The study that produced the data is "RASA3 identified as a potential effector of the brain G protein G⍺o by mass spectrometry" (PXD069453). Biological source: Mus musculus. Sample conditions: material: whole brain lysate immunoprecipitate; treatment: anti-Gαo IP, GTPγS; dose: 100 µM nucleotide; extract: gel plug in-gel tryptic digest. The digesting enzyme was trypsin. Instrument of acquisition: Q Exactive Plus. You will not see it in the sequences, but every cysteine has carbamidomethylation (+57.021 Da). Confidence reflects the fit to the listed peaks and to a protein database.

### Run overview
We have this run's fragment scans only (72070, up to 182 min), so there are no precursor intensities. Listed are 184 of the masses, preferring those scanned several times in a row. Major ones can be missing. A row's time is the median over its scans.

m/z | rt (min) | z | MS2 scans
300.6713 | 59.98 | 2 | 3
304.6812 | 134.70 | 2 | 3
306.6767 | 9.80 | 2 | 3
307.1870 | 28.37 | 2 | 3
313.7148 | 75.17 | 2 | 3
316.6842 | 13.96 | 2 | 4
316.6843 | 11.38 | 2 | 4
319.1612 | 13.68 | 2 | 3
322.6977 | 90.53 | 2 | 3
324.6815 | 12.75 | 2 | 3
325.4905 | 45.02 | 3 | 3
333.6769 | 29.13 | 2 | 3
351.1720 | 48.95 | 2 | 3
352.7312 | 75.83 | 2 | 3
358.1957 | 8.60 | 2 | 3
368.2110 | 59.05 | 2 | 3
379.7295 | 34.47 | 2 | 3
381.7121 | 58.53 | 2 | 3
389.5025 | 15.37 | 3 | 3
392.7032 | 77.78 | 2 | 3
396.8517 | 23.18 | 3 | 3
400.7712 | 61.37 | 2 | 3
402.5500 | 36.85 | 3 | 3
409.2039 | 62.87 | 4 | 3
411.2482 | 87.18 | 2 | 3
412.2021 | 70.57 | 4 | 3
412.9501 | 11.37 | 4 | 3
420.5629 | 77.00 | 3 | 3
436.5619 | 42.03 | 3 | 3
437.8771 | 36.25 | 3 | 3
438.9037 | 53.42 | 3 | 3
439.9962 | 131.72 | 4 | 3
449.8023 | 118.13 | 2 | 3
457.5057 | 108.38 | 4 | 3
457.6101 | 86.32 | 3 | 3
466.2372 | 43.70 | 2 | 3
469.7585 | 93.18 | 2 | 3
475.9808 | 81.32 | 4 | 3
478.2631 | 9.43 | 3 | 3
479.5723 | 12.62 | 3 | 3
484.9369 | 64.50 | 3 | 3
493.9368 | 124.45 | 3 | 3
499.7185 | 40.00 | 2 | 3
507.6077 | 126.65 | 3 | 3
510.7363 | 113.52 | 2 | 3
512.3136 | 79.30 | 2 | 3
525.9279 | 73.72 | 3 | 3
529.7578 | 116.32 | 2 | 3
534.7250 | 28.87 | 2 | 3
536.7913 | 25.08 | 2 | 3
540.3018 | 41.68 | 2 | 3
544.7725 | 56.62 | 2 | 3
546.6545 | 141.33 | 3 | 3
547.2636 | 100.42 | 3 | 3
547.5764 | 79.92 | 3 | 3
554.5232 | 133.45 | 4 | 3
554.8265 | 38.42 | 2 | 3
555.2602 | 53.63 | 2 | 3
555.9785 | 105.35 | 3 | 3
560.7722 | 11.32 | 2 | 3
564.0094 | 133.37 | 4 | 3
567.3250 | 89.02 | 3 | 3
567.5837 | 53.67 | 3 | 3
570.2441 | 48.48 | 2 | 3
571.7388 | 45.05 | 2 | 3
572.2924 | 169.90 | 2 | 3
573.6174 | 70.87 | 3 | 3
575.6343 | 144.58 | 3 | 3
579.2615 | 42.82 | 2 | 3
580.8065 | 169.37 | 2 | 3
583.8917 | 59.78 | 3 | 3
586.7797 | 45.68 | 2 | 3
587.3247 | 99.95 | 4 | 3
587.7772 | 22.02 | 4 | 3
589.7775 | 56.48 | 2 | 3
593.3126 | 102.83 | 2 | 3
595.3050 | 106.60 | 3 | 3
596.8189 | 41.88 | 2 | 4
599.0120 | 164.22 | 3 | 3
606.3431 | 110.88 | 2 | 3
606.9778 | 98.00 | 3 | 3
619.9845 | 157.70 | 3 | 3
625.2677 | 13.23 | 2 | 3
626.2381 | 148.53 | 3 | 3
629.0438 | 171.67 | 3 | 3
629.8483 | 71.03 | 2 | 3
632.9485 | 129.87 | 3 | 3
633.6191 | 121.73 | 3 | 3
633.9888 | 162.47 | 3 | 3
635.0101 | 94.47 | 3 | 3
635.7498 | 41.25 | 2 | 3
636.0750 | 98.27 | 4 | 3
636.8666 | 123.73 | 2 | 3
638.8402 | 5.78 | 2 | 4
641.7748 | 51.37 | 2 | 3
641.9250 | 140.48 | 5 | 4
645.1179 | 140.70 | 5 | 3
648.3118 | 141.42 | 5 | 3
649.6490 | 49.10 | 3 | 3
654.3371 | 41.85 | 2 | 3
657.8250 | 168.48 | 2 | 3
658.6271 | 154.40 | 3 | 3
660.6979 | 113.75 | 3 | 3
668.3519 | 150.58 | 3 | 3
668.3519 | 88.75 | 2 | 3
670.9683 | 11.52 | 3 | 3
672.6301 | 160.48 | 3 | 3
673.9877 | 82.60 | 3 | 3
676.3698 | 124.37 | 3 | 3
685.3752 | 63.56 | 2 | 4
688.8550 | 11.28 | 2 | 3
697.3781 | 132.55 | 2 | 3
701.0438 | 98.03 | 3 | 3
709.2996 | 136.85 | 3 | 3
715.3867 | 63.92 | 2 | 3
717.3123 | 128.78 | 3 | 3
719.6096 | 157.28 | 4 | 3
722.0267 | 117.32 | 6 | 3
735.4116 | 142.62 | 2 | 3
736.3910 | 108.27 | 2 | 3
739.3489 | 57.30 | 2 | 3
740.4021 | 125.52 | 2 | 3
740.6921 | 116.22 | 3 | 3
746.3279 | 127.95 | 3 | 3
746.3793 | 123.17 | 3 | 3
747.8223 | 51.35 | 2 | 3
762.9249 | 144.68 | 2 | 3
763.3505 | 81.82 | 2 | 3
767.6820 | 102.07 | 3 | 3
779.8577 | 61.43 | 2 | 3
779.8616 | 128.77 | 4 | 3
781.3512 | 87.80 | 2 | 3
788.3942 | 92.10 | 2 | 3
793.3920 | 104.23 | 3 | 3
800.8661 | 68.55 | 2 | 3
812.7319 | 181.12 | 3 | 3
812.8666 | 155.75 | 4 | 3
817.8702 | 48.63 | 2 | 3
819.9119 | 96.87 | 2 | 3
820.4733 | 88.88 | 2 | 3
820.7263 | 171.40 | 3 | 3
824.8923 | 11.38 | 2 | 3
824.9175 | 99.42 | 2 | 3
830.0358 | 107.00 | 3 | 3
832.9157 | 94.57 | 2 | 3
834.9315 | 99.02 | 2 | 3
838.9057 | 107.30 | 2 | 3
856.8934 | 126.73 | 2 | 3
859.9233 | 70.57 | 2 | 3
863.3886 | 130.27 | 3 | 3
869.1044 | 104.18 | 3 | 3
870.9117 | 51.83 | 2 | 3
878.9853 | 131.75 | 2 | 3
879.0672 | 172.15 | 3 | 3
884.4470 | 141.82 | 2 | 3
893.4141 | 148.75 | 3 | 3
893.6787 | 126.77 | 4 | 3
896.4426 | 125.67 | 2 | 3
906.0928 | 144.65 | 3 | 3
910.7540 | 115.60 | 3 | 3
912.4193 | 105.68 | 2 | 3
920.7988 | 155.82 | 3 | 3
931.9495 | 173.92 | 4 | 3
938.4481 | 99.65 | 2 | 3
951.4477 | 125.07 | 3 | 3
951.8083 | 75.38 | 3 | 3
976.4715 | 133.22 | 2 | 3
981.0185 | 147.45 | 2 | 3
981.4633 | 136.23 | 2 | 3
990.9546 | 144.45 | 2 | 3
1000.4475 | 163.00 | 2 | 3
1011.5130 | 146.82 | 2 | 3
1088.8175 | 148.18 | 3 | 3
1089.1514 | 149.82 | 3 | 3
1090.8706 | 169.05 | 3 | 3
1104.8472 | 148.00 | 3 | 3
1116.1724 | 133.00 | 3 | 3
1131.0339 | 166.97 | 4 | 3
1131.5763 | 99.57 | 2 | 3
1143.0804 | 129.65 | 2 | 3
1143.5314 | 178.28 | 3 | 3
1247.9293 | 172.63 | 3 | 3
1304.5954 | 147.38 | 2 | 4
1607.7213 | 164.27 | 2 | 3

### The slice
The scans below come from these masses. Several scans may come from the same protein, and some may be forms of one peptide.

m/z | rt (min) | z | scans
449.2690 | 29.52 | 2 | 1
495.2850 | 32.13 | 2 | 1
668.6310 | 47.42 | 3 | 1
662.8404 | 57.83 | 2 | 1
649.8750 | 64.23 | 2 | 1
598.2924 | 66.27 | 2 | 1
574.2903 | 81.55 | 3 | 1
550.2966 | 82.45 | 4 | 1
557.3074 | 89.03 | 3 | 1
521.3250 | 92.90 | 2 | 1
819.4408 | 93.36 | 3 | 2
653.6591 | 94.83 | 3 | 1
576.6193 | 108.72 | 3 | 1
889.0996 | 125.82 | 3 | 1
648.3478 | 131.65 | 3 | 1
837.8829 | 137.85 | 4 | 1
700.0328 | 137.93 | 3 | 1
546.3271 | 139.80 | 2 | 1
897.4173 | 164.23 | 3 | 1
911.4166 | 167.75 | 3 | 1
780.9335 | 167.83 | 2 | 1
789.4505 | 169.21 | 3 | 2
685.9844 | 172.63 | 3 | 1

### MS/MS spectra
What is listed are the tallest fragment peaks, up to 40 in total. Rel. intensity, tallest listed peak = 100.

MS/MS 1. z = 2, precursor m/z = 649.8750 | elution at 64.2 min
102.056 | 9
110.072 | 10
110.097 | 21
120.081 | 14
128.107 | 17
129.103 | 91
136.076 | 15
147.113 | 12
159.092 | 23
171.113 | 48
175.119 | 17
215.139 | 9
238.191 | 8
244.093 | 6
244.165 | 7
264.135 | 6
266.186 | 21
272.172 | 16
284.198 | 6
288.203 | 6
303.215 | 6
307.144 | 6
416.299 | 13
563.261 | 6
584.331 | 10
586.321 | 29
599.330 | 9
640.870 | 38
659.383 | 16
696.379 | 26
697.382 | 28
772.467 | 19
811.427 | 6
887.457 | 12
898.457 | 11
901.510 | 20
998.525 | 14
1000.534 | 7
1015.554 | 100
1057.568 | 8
Labelled peaks: 175.119 = y1 +R, 288.203 = y2 +L, 416.299 = y3 +K, 659.383 = y5 +QD, 772.467 = y6 +L, 244.093 = b2 +QD, 640.870 = precursor-H2O++
Proposed peptides: {"QDLAVLQDKLR": "almost certain"}
Source protein: a variant or close relative of Disabled homolog 2-interacting protein (Dab2ip, Q3UHC7)

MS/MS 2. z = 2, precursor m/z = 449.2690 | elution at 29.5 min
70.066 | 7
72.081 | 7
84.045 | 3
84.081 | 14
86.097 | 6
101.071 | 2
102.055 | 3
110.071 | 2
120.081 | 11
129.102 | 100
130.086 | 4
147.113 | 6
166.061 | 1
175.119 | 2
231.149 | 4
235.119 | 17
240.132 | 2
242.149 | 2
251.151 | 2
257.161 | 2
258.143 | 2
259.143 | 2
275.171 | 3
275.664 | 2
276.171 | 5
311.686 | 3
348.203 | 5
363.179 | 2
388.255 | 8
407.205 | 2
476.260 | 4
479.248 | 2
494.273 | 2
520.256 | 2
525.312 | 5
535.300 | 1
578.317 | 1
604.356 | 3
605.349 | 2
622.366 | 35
Labelled peaks: 147.113 = y1 +K, 275.171 = y2 +Q, 388.255 = y3 +L, 525.312 = y4 +H, 622.366 = y5 +P, 311.686 = y5++, 276.171 = b2 +FK, 129.102 = y1-H2O, 130.086 = y1-NH3, 257.161 = y2-H2O, 258.143 = y2-NH3, 259.143 = b2-NH3, 605.349 = b5-H2O, 348.203 = internal PHL, 476.260 = internal PHLQ, 70.066 = imm. P, 84.045 = imm. Q-NH3, 84.081 = imm. K-NH3, 86.097 = imm. L/I, 101.071 = imm. Q, 110.071 = imm. H, 120.081 = imm. F
Proposed peptides: {"FKPHLQK": "almost certain"}
Source protein: Tumor necrosis factor alpha-induced protein 8 (Tnfaip8, Q921Z5)

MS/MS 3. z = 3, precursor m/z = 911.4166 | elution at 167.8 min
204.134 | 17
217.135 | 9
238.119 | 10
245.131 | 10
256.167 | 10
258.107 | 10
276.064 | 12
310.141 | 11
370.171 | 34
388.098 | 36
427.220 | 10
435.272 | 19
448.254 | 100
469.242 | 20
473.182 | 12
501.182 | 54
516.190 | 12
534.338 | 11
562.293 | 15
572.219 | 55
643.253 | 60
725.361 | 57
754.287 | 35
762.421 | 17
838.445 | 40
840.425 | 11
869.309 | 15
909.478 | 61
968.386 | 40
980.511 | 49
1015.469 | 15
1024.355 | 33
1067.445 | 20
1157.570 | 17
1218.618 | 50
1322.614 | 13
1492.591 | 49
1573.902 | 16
Labelled peaks: 204.134 = y2 +GK, 448.254 = y4 +PF, 562.293 = y5 +N, 725.361 = y6 +Y, 838.445 = y7 +L, 909.478 = y8 +A, 980.511 = y9 +A, 370.171 = b3 +(ac)-VNN, 469.242 = b4 +V, 1015.469 = b8, 1492.591 = b12, 238.119 = b2-H2O, 256.167 = internal LAA, 276.064 = internal DC
Proposed peptides: {"(ac)-VNNVFDHFSDCDFLAALYNPFGK": "more likely than not"}
Source protein: Tumor necrosis factor alpha-induced protein 8 (Tnfaip8, Q921Z5), if the peptide is right

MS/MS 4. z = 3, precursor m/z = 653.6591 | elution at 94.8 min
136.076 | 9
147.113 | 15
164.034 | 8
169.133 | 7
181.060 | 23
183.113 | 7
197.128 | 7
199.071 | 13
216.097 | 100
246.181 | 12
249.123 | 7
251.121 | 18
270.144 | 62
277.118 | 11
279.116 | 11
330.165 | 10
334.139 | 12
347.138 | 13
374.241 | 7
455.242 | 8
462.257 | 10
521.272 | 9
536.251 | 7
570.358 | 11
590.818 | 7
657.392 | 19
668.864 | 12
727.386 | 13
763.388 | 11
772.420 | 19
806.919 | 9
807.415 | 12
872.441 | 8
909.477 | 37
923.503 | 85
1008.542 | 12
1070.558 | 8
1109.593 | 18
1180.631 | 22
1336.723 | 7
Labelled peaks: 147.113 = y1 +K, 246.181 = y2 +V, 374.241 = y3 +Q, 570.358 = y5 +PV, 657.392 = y6 +S, 772.420 = y7 +D, 909.477 = y8 +H, 455.242 = y8++, 1008.542 = y9 +V, 1109.593 = y10 +T, 1180.631 = y11 +A, 590.818 = y11++, 1336.723 = y13 +GV, 668.864 = y13++, 806.919 = y15++ +FE, 872.441 = y16++ +M, 216.097 = b2 +SQ, 347.138 = b3 +M, 199.071 = b2-NH3, 169.133 = internal PV-CO, 197.128 = internal PV, 249.123 = internal FE-CO, 251.121 = internal MF-CO, 277.118 = internal FE, 279.116 = internal MF, 334.139 = internal FEG, 807.415 = y15++ isotope
Proposed peptides: {"SQMFEGVATVHDSPVQVK": "almost certain"}
Source protein: LIM and calponin homology domains-containing protein 1 (Limch1, Q3UH68)

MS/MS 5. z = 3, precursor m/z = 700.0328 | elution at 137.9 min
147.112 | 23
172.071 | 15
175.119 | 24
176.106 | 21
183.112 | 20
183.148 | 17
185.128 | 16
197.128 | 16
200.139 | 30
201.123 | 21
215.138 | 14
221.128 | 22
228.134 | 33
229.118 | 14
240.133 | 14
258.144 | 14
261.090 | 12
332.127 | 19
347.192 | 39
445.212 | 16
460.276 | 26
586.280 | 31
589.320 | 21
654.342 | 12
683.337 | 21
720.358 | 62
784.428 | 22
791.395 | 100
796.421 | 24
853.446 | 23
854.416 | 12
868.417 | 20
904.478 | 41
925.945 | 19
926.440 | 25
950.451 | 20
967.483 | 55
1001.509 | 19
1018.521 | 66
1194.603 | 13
Labelled peaks: 147.112 = y1 +K, 347.192 = y3 +AE, 460.276 = y4 +I, 589.320 = y5 +E, 720.358 = y6 +M, 791.395 = y7 +A, 904.478 = y8 +L, 1018.521 = y9 +N, 228.134 = b2 +LN, 586.280 = b5 +KDD, 683.337 = b6 +P, 796.421 = b7 +I, 853.446 = b8 +G, 967.483 = b9 +N, 1194.603 = b11 +IN, 258.144 = y2-H2O, 950.451 = b9-NH3, 200.139 = a2, 172.071 = internal GN, 185.128 = internal LA, 261.090 = internal ME, 332.127 = internal AME, 445.212 = internal LAME
Proposed peptides: {"LNKDDPIGNINLAMEIAEK": "almost certain"}
Source protein: Alpha-actinin-2 (Actn2, Q9JI91)

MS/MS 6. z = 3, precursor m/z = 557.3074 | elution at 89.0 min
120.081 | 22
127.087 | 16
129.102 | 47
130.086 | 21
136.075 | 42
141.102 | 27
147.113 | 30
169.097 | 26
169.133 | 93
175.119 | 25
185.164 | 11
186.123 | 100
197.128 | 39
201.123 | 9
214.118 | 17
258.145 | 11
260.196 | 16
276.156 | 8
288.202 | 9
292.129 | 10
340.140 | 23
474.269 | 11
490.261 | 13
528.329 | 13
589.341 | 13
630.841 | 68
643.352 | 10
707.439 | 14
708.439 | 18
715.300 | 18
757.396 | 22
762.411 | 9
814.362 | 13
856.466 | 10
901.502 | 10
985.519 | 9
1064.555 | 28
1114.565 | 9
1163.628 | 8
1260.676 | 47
Labelled peaks: 147.113 = y1 +K, 276.156 = y2 +E, 1064.555 = y8, 1163.628 = y9 +V, 1260.676 = y10 +P, 630.841 = y10++, 214.118 = b2 +NV, 762.411 = b13++, 129.102 = y1-H2O, 130.086 = y1-NH3, 258.145 = y2-H2O, 490.261 = b5-NH3, 186.123 = a2, 169.133 = internal VP-CO, 197.128 = internal VP, 136.075 = imm. Y
Proposed peptides: {"NVPVPVYCRPLVEK": "almost certain"}
Source protein: C-Jun-amino-terminal kinase-interacting protein 3 (Mapk8ip3, Q9ESN9)

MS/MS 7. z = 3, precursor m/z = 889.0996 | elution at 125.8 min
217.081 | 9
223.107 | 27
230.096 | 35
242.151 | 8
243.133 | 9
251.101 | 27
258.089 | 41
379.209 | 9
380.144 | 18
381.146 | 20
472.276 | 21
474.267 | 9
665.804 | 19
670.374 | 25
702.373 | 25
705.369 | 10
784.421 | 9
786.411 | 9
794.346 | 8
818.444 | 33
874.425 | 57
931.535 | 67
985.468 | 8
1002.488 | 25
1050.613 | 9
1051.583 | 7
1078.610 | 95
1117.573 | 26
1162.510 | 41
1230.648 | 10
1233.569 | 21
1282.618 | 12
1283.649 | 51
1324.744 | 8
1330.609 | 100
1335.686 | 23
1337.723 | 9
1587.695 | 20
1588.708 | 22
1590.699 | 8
Labelled peaks: 474.267 = y4, 702.373 = y6 +VE, 874.425 = y8 +GD, 1002.488 = y9 +Q, 1162.510 = y10 +C, 1233.569 = y11 +A, 1330.609 = y12 +P, 665.804 = y12++, 1587.695 = y14 +PC, 794.346 = y14++, 242.151 = b3 +GAL, 379.209 = b4 +H, 705.369 = b7 +PQT, 818.444 = b8 +I, 931.535 = b9 +L, 1078.610 = b10 +F, 1335.686 = b12 +PC, 985.468 = y9-NH3, 1050.613 = a10, 230.096 = internal PC-CO, 243.133 = internal EL, 258.089 = internal PC, 1588.708 = y14 isotope
Proposed peptides: {"GALHPQTILFPCPACQGDVELGER": "almost certain"}
Source protein: Tripartite motif-containing protein 46 (Trim46, Q7TNM2)

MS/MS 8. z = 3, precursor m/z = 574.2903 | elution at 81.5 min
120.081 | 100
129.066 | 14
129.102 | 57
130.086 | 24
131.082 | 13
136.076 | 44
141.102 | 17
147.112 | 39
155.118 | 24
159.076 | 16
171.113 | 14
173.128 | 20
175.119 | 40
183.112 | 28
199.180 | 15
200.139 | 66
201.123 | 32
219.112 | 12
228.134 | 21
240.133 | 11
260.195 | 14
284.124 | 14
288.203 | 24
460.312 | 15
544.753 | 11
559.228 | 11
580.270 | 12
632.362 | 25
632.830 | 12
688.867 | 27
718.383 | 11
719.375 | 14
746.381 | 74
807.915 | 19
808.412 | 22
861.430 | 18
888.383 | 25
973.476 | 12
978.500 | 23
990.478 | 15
Labelled peaks: 147.112 = y1 +K, 260.195 = y2 +L, 460.312 = y4 +SL, 632.362 = y6 +GD, 861.430 = y8 +ND, 990.478 = y9 +E, 228.134 = b4++, 973.476 = b8, 544.753 = b9++ +D, 129.102 = y1-H2O, 130.086 = y1-NH3, 240.133 = b2-NH3, 120.081 = b2-H2O++
Proposed peptides: {"QKTPFQENDGDSLLK at M+1": "almost certain"}
Source protein: LIM and calponin homology domains-containing protein 1 (Limch1, Q3UH68)

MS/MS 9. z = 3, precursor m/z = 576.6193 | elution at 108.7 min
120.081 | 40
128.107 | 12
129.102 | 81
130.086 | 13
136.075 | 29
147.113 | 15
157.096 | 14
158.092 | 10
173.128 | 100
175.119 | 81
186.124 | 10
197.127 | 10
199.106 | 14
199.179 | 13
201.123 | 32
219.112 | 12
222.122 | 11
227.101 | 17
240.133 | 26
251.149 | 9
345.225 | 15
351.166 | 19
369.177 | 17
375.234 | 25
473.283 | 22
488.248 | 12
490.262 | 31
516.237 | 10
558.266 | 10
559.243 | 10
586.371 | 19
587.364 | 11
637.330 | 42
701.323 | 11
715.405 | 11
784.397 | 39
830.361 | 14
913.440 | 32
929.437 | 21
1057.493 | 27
Labelled peaks: 175.119 = y1 +R, 219.112 = y3++ +FD, 701.323 = y5 +YT, 351.166 = y5++, 830.361 = y6 +E, 929.437 = y7 +V, 1057.493 = y8 +Q, 201.123 = b2 +TV, 158.092 = y1-NH3, 173.128 = a2, 120.081 = imm. F, 136.075 = imm. Y
Proposed peptides: {"TVVSFHQVEYTFDR": "almost certain"}
Source protein: Tumor necrosis factor alpha-induced protein 8 (Tnfaip8, Q921Z5)

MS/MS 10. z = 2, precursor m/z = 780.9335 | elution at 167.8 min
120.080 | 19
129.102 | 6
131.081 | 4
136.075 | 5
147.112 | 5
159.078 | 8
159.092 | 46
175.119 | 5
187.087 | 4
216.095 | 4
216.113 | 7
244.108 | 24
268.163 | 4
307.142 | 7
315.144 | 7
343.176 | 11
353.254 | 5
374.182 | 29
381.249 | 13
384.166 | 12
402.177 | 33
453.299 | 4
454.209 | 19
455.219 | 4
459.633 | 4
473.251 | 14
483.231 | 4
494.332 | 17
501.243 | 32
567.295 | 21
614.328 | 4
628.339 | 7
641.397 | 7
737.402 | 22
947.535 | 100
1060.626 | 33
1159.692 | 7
Labelled peaks: 147.112 = y1 +K, 307.142 = y2 +C, 454.209 = y3 +F, 567.295 = y4 +L, 737.402 = y6 +GL, 947.535 = y8 +PI, 1060.626 = y9 +I, 1159.692 = y10 +V, 159.078 = b2 +SA, 216.095 = b3 +G, 402.177 = b4 +W, 501.243 = b5 +V, 614.328 = b6 +I, 129.102 = y1-H2O, 384.166 = b4-H2O, 483.231 = b5-H2O, 131.081 = a2, 374.182 = a4, 473.251 = a5, 216.113 = internal GW-CO, 244.108 = internal GW, 268.163 = internal PIG, 315.144 = internal AGW, 343.176 = internal GWV, 381.249 = internal IPIG, 494.332 = internal PIGLL, 641.397 = internal PIGLLF, 120.080 = imm. F, 159.092 = imm. W
Proposed peptides: {"SAGWVIPIGLLFCK": "almost certain"}
Source protein: Serotransferrin (Tf, Q921I1)

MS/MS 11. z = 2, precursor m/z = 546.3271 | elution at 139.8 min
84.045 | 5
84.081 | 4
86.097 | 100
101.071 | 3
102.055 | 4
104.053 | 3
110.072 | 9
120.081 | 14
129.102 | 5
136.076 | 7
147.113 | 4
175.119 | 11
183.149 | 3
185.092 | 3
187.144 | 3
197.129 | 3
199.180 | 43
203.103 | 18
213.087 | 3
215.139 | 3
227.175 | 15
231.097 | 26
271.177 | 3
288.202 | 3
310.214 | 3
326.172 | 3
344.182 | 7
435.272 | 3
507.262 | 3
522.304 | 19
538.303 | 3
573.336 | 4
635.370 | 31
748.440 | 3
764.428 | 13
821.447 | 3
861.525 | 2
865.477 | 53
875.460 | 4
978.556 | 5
Labelled peaks: 175.119 = y1 +R, 288.202 = y2 +L, 435.272 = y3 +F, 522.304 = y4 +S, 764.428 = y6 +EL, 865.477 = y7 +T, 978.556 = y8 +L, 227.175 = b2 +LL, 271.177 = y2-NH3, 310.214 = b3-H2O, 199.180 = a2, 187.144 = internal LT-CO, 197.129 = internal LT-H2O, 203.103 = internal TE-CO, 213.087 = internal TE-H2O, 215.139 = internal LT, 231.097 = internal TE, 326.172 = internal LTE-H2O, 344.182 = internal LTE, 84.045 = imm. E-H2O, 86.097 = imm. L/I, 102.055 = imm. E, 120.081 = imm. F
Proposed peptides: {"LLTELSFLR": "almost certain"}
Source protein: Tripartite motif-containing protein 46 (Trim46, Q7TNM2)

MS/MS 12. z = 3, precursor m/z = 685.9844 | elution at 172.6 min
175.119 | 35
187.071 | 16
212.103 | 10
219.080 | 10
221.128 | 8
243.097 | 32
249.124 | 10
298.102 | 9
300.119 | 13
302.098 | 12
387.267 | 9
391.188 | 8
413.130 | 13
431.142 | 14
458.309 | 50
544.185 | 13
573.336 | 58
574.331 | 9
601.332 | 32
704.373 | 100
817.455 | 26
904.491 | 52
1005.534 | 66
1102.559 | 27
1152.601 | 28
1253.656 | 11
Labelled peaks: 175.119 = y1 +R, 387.267 = y3 +LV, 458.309 = y4 +A, 573.336 = y5 +D, 704.373 = y6 +M, 817.455 = y7 +I, 904.491 = y8 +S, 1005.534 = y9 +T, 1152.601 = y10 +F, 1253.656 = y11 +T, 243.097 = b2 +(ac)-AE, 300.119 = b3 +G, 544.185 = b5 +ED, 187.071 = internal EG, 221.128 = internal TF-CO, 249.124 = internal TF, 302.098 = internal GED, 431.142 = internal EGED
Proposed peptides: {"(ac)-AEGEDMQTFTSIMDALVR": "almost certain"}
Source protein: Tripartite motif-containing protein 46 (Trim46, Q7TNM2)

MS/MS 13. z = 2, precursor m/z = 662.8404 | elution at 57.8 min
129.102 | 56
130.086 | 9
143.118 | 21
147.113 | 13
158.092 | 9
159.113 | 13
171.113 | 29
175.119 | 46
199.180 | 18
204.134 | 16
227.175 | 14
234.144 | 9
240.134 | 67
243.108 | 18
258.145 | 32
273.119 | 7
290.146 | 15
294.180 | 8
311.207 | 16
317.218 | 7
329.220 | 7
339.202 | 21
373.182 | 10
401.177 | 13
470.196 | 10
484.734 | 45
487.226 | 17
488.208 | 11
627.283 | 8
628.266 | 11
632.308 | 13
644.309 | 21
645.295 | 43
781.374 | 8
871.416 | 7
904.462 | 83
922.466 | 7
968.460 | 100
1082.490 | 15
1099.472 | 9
Labelled peaks: 147.113 = y1 +K, 204.134 = y2 +G, 317.218 = y3 +L, 922.466 = y9, 1082.490 = y10 +C, 129.102 = y1-H2O, 130.086 = y1-NH3, 904.462 = y9-H2O
Proposed peptides: {"KLCSSCGLTLGK at M+1": "highly likely"}
Source protein: LIM and calponin homology domains-containing protein 1 (Limch1, Q3UH68)

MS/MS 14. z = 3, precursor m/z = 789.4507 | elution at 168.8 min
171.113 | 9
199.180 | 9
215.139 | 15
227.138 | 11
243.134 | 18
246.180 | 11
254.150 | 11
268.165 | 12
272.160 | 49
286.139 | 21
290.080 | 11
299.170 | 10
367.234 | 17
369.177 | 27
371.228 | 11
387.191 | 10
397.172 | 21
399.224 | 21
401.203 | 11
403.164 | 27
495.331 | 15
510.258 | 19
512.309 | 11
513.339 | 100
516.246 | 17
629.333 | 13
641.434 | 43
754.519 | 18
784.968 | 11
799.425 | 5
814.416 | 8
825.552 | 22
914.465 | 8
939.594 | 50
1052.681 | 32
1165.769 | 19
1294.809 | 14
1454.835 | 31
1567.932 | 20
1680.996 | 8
Labelled peaks: 246.180 = y2 +VK, 513.339 = y5 +PGL, 641.434 = y6 +K, 754.519 = y7 +I, 825.552 = y8 +A, 939.594 = y9 +N, 1052.681 = y10 +L, 1165.769 = y11 +L, 1294.809 = y12 +E, 1454.835 = y13 +C, 1567.932 = y14 +L, 1680.996 = y15 +L, 272.160 = b3 +TGL, 401.203 = b4 +E, 799.425 = b8, 254.150 = b3-H2O, 171.113 = internal GL, 215.139 = internal LE-CO, 243.134 = internal LE, 268.165 = internal PGL, 286.139 = internal N(deam)GI, 290.080 = internal CE, 299.170 = internal LNA, 367.234 = internal PGLV, 399.224 = internal N(deam)GIL, 403.164 = internal LCE, 516.246 = internal LLCE
Proposed peptides: {"TGLEN(deam)GILLCELLNAIKPGLVK": "highly likely"}
Source protein: LIM and calponin homology domains-containing protein 1 (Limch1, Q3UH68)

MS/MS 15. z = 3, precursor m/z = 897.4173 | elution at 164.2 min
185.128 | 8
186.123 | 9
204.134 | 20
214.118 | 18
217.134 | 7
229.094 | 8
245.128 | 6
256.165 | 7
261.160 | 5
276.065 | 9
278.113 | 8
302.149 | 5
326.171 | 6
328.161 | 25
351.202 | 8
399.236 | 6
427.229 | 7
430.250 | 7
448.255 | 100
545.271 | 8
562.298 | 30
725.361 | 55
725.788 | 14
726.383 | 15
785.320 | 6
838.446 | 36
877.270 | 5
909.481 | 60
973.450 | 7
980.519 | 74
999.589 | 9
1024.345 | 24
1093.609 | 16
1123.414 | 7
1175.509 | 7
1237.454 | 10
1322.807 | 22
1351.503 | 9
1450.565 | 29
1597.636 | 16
Labelled peaks: 204.134 = y2 +GK, 351.202 = y3 +F, 448.255 = y4 +P, 562.298 = y5 +N, 725.361 = y6 +Y, 838.446 = y7 +L, 909.481 = y8 +A, 980.519 = y9 +A, 1093.609 = y10 +L, 214.118 = b2 +VN, 328.161 = b3 +N, 427.229 = b4 +V, 973.450 = b8, 1175.509 = b10 +SD, 1450.565 = b12 +CD, 725.788 = b12++, 1597.636 = b13 +F, 545.271 = y5-NH3, 186.123 = a2, 399.236 = a4, 185.128 = internal LA, 217.134 = internal PF-CO, 229.094 = internal NN, 245.128 = internal PF, 256.165 = internal LAA, 261.160 = internal FL, 276.065 = internal DC, 278.113 = internal YN, 302.149 = internal PFG
Proposed peptides: {"VNNVFDHFSDCDFLAALYNPFGK": "almost certain"}
Source protein: Tumor necrosis factor alpha-induced protein 8 (Tnfaip8, Q921Z5)

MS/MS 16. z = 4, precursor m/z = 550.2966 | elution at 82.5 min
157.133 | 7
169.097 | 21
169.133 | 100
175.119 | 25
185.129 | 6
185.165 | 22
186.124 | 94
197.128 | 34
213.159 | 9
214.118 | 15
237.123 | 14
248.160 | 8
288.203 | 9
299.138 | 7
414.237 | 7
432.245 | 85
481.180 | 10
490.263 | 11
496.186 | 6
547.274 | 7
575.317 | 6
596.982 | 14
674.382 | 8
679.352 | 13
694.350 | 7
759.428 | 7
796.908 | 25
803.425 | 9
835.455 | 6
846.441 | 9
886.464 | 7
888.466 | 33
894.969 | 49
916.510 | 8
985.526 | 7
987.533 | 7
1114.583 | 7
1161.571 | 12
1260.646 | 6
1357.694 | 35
Labelled peaks: 248.160 = y2 +TK, 432.245 = y4 +PS, 547.274 = y5 +D, 796.908 = y13++, 846.441 = y14++ +V, 894.969 = y15++ +P, 596.982 = y15+++, 214.118 = b2 +NV, 414.237 = y4-H2O, 490.263 = b5-NH3, 186.124 = a2, 169.133 = internal VP-CO, 185.165 = internal LV-CO, 197.128 = internal VP, 213.159 = internal LV
Proposed peptides: {"NVPVPVYCRPLVEKDPSTK": "highly likely"}
Source protein: C-Jun-amino-terminal kinase-interacting protein 3 (Mapk8ip3, Q9ESN9)

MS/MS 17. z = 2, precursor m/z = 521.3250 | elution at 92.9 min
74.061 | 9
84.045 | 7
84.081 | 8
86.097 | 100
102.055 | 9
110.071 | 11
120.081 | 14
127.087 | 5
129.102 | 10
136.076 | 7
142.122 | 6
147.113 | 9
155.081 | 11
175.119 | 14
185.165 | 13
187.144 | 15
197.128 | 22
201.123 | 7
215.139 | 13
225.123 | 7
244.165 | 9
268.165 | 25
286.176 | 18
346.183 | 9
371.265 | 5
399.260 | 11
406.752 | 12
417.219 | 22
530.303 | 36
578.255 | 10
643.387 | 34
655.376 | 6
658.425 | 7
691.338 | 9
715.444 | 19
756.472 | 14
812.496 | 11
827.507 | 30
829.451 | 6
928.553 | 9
Labelled peaks: 175.119 = y1 +R, 346.183 = y3 +GN, 417.219 = y4 +A, 530.303 = y5 +I, 643.387 = y6 +L, 756.472 = y7 +L, 827.507 = y8 +A, 928.553 = y9 +T, 215.139 = b2 +IT, 286.176 = b3 +A, 399.260 = b4 +L, 197.128 = b2-H2O, 268.165 = b3-H2O, 187.144 = a2, 371.265 = a4, 74.061 = imm. T, 86.097 = imm. L/I
Proposed peptides: {"ITALLIAGNR": "almost certain"}
Source protein: C-Jun-amino-terminal kinase-interacting protein 3 (Mapk8ip3, Q9ESN9)

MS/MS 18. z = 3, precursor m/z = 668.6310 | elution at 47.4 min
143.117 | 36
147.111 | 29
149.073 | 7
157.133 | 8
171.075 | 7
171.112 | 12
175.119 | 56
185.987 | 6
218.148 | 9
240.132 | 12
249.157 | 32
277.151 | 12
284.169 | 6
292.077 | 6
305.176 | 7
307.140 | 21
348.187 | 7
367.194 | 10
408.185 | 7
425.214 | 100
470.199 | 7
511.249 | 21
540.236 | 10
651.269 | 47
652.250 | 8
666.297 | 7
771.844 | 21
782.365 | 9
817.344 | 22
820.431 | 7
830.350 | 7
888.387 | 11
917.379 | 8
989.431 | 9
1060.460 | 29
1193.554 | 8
Labelled peaks: 147.111 = y1 +K, 307.140 = y2 +C, 470.199 = y3 +Y, 1193.554 = y9, 771.844 = y12++ +PDH, 917.379 = y14++ +MC, 171.112 = b2 +GL, 143.117 = a2
Proposed peptides: {"GLMCPDHKEEVTHYCK": "highly likely"}
Source protein: Tripartite motif-containing protein 46 (Trim46, Q7TNM2)

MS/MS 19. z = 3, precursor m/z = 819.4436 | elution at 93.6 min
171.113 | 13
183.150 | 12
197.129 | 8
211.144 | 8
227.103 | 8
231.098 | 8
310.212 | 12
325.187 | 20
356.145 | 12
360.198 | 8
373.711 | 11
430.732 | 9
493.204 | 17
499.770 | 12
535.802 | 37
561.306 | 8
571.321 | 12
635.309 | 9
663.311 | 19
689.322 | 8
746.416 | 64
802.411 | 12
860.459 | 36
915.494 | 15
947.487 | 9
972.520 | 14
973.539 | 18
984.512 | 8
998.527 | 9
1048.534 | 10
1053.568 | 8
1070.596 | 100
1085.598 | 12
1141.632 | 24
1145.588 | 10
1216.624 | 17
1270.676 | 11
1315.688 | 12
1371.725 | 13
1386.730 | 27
Labelled peaks: no assignments
Proposed peptides: no confident match

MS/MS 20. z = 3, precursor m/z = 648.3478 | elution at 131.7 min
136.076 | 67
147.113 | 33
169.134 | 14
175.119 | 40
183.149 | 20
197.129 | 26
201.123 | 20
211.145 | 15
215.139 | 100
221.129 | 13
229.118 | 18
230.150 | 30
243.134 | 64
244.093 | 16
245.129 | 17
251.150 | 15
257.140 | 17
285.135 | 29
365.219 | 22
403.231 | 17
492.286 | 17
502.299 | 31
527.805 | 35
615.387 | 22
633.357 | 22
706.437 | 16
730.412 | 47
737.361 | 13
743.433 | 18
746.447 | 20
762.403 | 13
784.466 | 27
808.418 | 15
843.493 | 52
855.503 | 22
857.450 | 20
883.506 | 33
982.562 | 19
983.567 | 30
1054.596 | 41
Labelled peaks: 147.113 = y1 +K, 633.357 = y6, 746.447 = y7 +I, 883.506 = y8 +H, 982.562 = y9 +V, 857.450 = y16++, 230.150 = b2 +TK
Proposed peptides: {"TKEEMASALVHILQSTGK": "highly likely"}
Source protein: Disabled homolog 2-interacting protein (Dab2ip, Q3UHC7)

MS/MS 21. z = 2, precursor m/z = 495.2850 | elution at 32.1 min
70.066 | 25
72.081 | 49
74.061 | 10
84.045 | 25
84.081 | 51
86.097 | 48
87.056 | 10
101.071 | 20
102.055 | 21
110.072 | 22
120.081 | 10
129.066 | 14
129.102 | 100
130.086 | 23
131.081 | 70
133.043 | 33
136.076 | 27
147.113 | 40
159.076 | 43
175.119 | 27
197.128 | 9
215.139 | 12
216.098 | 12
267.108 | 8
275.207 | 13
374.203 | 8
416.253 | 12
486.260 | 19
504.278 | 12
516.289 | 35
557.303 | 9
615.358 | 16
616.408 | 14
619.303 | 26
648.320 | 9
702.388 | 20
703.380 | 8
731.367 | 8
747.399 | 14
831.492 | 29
Labelled peaks: 147.113 = y1 +K, 275.207 = y2 +K, 616.408 = y5 +DLI, 831.492 = y7 +SQ, 416.253 = y7++, 159.076 = b2 +SA, 129.102 = y1-H2O, 130.086 = y1-NH3, 131.081 = a2, 84.045 = imm. Q-NH3, 84.081 = imm. K-NH3, 86.097 = imm. L/I, 101.071 = imm. Q
Proposed peptides: {"SASQDLIKK": "almost certain"}
Source protein: LIM and calponin homology domains-containing protein 1 (Limch1, Q3UH68)

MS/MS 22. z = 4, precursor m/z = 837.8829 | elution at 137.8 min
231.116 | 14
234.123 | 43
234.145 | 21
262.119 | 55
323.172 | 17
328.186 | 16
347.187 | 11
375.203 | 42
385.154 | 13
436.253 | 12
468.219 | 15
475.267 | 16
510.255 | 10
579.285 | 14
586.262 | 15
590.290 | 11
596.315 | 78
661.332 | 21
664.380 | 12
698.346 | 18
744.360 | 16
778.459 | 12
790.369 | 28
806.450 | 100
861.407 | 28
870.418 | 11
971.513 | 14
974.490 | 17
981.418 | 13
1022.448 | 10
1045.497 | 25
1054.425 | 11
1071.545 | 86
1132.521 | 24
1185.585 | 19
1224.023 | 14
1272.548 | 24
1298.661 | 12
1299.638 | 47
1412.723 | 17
Labelled peaks: 234.145 = y2 +SK, 510.255 = y4 +FE, 744.360 = y6 +SF, 1022.448 = y8 +YD, 1054.425 = y17++, 596.315 = b6, 347.187 = b7++ +P, 806.450 = b8 +L, 579.285 = b6-NH3, 778.459 = a8, 323.172 = internal PPQ, 436.253 = internal LPPQ, 468.219 = internal PAQGN, 698.346 = internal PPQIFN(deam)
Proposed peptides: {"KPAQGNPLPPQIFN(deam)GDRYCGDYDSFFESK": "about even"}
Source protein: SH3 domain-binding glutamic acid-rich-like protein 2 (Sh3bgrl2, Q8BG73), if the peptide is right

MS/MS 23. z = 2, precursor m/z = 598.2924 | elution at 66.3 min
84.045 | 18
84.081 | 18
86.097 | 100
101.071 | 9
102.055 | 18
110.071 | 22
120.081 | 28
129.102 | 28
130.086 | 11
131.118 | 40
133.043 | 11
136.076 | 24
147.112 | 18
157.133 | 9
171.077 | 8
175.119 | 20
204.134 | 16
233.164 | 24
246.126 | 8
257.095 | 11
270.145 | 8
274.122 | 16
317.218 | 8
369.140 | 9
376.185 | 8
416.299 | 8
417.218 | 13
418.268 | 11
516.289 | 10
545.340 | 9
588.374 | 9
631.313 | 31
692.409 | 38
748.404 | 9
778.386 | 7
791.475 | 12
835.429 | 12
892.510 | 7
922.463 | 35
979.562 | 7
Labelled peaks: 147.112 = y1 +K, 204.134 = y2 +G, 317.218 = y3 +L, 418.268 = y4 +T, 588.374 = y6 +GL, 748.404 = y7 +C, 835.429 = y8 +S, 922.463 = y9 +S, 274.122 = b2 +LC, 129.102 = y1-H2O, 130.086 = y1-NH3, 246.126 = a2, 84.081 = imm. K-NH3, 86.097 = imm. L/I, 133.043 = imm. C(cam)
Proposed peptides: {"LCSSCGLTLGK": "almost certain"}
Source protein: LIM and calponin homology domains-containing protein 1 (Limch1, Q3UH68)

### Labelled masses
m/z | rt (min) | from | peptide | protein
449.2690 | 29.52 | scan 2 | FKPHLQK | Tnfaip8
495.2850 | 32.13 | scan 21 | SASQDLIKK | Limch1
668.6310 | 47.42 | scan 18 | GLMCPDHKEEVTHYCK | Trim46
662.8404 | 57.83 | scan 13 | KLCSSCGLTLGK at M+1 | Limch1
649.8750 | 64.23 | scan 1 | QDLAVLQDKLR | a variant or close relative of Dab2ip
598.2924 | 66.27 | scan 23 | LCSSCGLTLGK | Limch1
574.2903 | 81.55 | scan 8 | QKTPFQENDGDSLLK at M+1 | Limch1
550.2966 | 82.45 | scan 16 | NVPVPVYCRPLVEKDPSTK | Mapk8ip3
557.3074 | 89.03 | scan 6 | NVPVPVYCRPLVEK | Mapk8ip3
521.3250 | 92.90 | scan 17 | ITALLIAGNR | Mapk8ip3
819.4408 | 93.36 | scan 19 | unknown | -
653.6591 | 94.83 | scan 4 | SQMFEGVATVHDSPVQVK | Limch1
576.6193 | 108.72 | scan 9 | TVVSFHQVEYTFDR | Tnfaip8
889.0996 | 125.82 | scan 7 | GALHPQTILFPCPACQGDVELGER | Trim46
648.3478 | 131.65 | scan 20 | TKEEMASALVHILQSTGK | Dab2ip
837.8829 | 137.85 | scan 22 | KPAQGNPLPPQIFN(deam)GDRYCGDYDSFFESK (only a guess) | Sh3bgrl2, if the peptide is right
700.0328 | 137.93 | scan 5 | LNKDDPIGNINLAMEIAEK | Actn2
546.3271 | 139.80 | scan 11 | LLTELSFLR | Trim46
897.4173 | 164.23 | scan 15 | VNNVFDHFSDCDFLAALYNPFGK | Tnfaip8
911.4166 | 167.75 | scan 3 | (ac)-VNNVFDHFSDCDFLAALYNPFGK (uncertain) | Tnfaip8, if the peptide is right
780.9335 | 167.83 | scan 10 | SAGWVIPIGLLFCK | Tf
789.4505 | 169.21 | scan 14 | TGLEN(deam)GILLCELLNAIKPGLVK | Limch1
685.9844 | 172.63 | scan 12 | (ac)-AEGEDMQTFTSIMDALVR | Trim46

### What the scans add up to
- Scans 1 and 20: 2 peptides of Disabled homolog 2-interacting protein (Dab2ip, Q3UHC7) or of its close relatives.
- Scans 2, 9 and 15: 3 peptides of Tumor necrosis factor alpha-induced protein 8 (Tnfaip8, Q921Z5). These scans cover residues 112-125 and 155-184 of its 198 residues. Scan 3 may belong here too.
- Scans 4, 8, 13, 14, 21 and 23: 6 peptides of LIM and calponin homology domains-containing protein 1 (Limch1, Q3UH68). These scans cover residues 46-67, 377-385, 591-608, 872-886 and 985-996 of its 1057 residues.
- Scans 6, 16 and 17: 3 peptides of C-Jun-amino-terminal kinase-interacting protein 3 (Mapk8ip3, Q9ESN9). These scans cover residues 689-707 and 1148-1157 of its 1337 residues.
- Scans 7, 11, 12 and 18: 4 peptides of Tripartite motif-containing protein 46 (Trim46, Q7TNM2). These scans cover residues 2-19, 119-142, 224-239 and 420-428 of its 759 residues.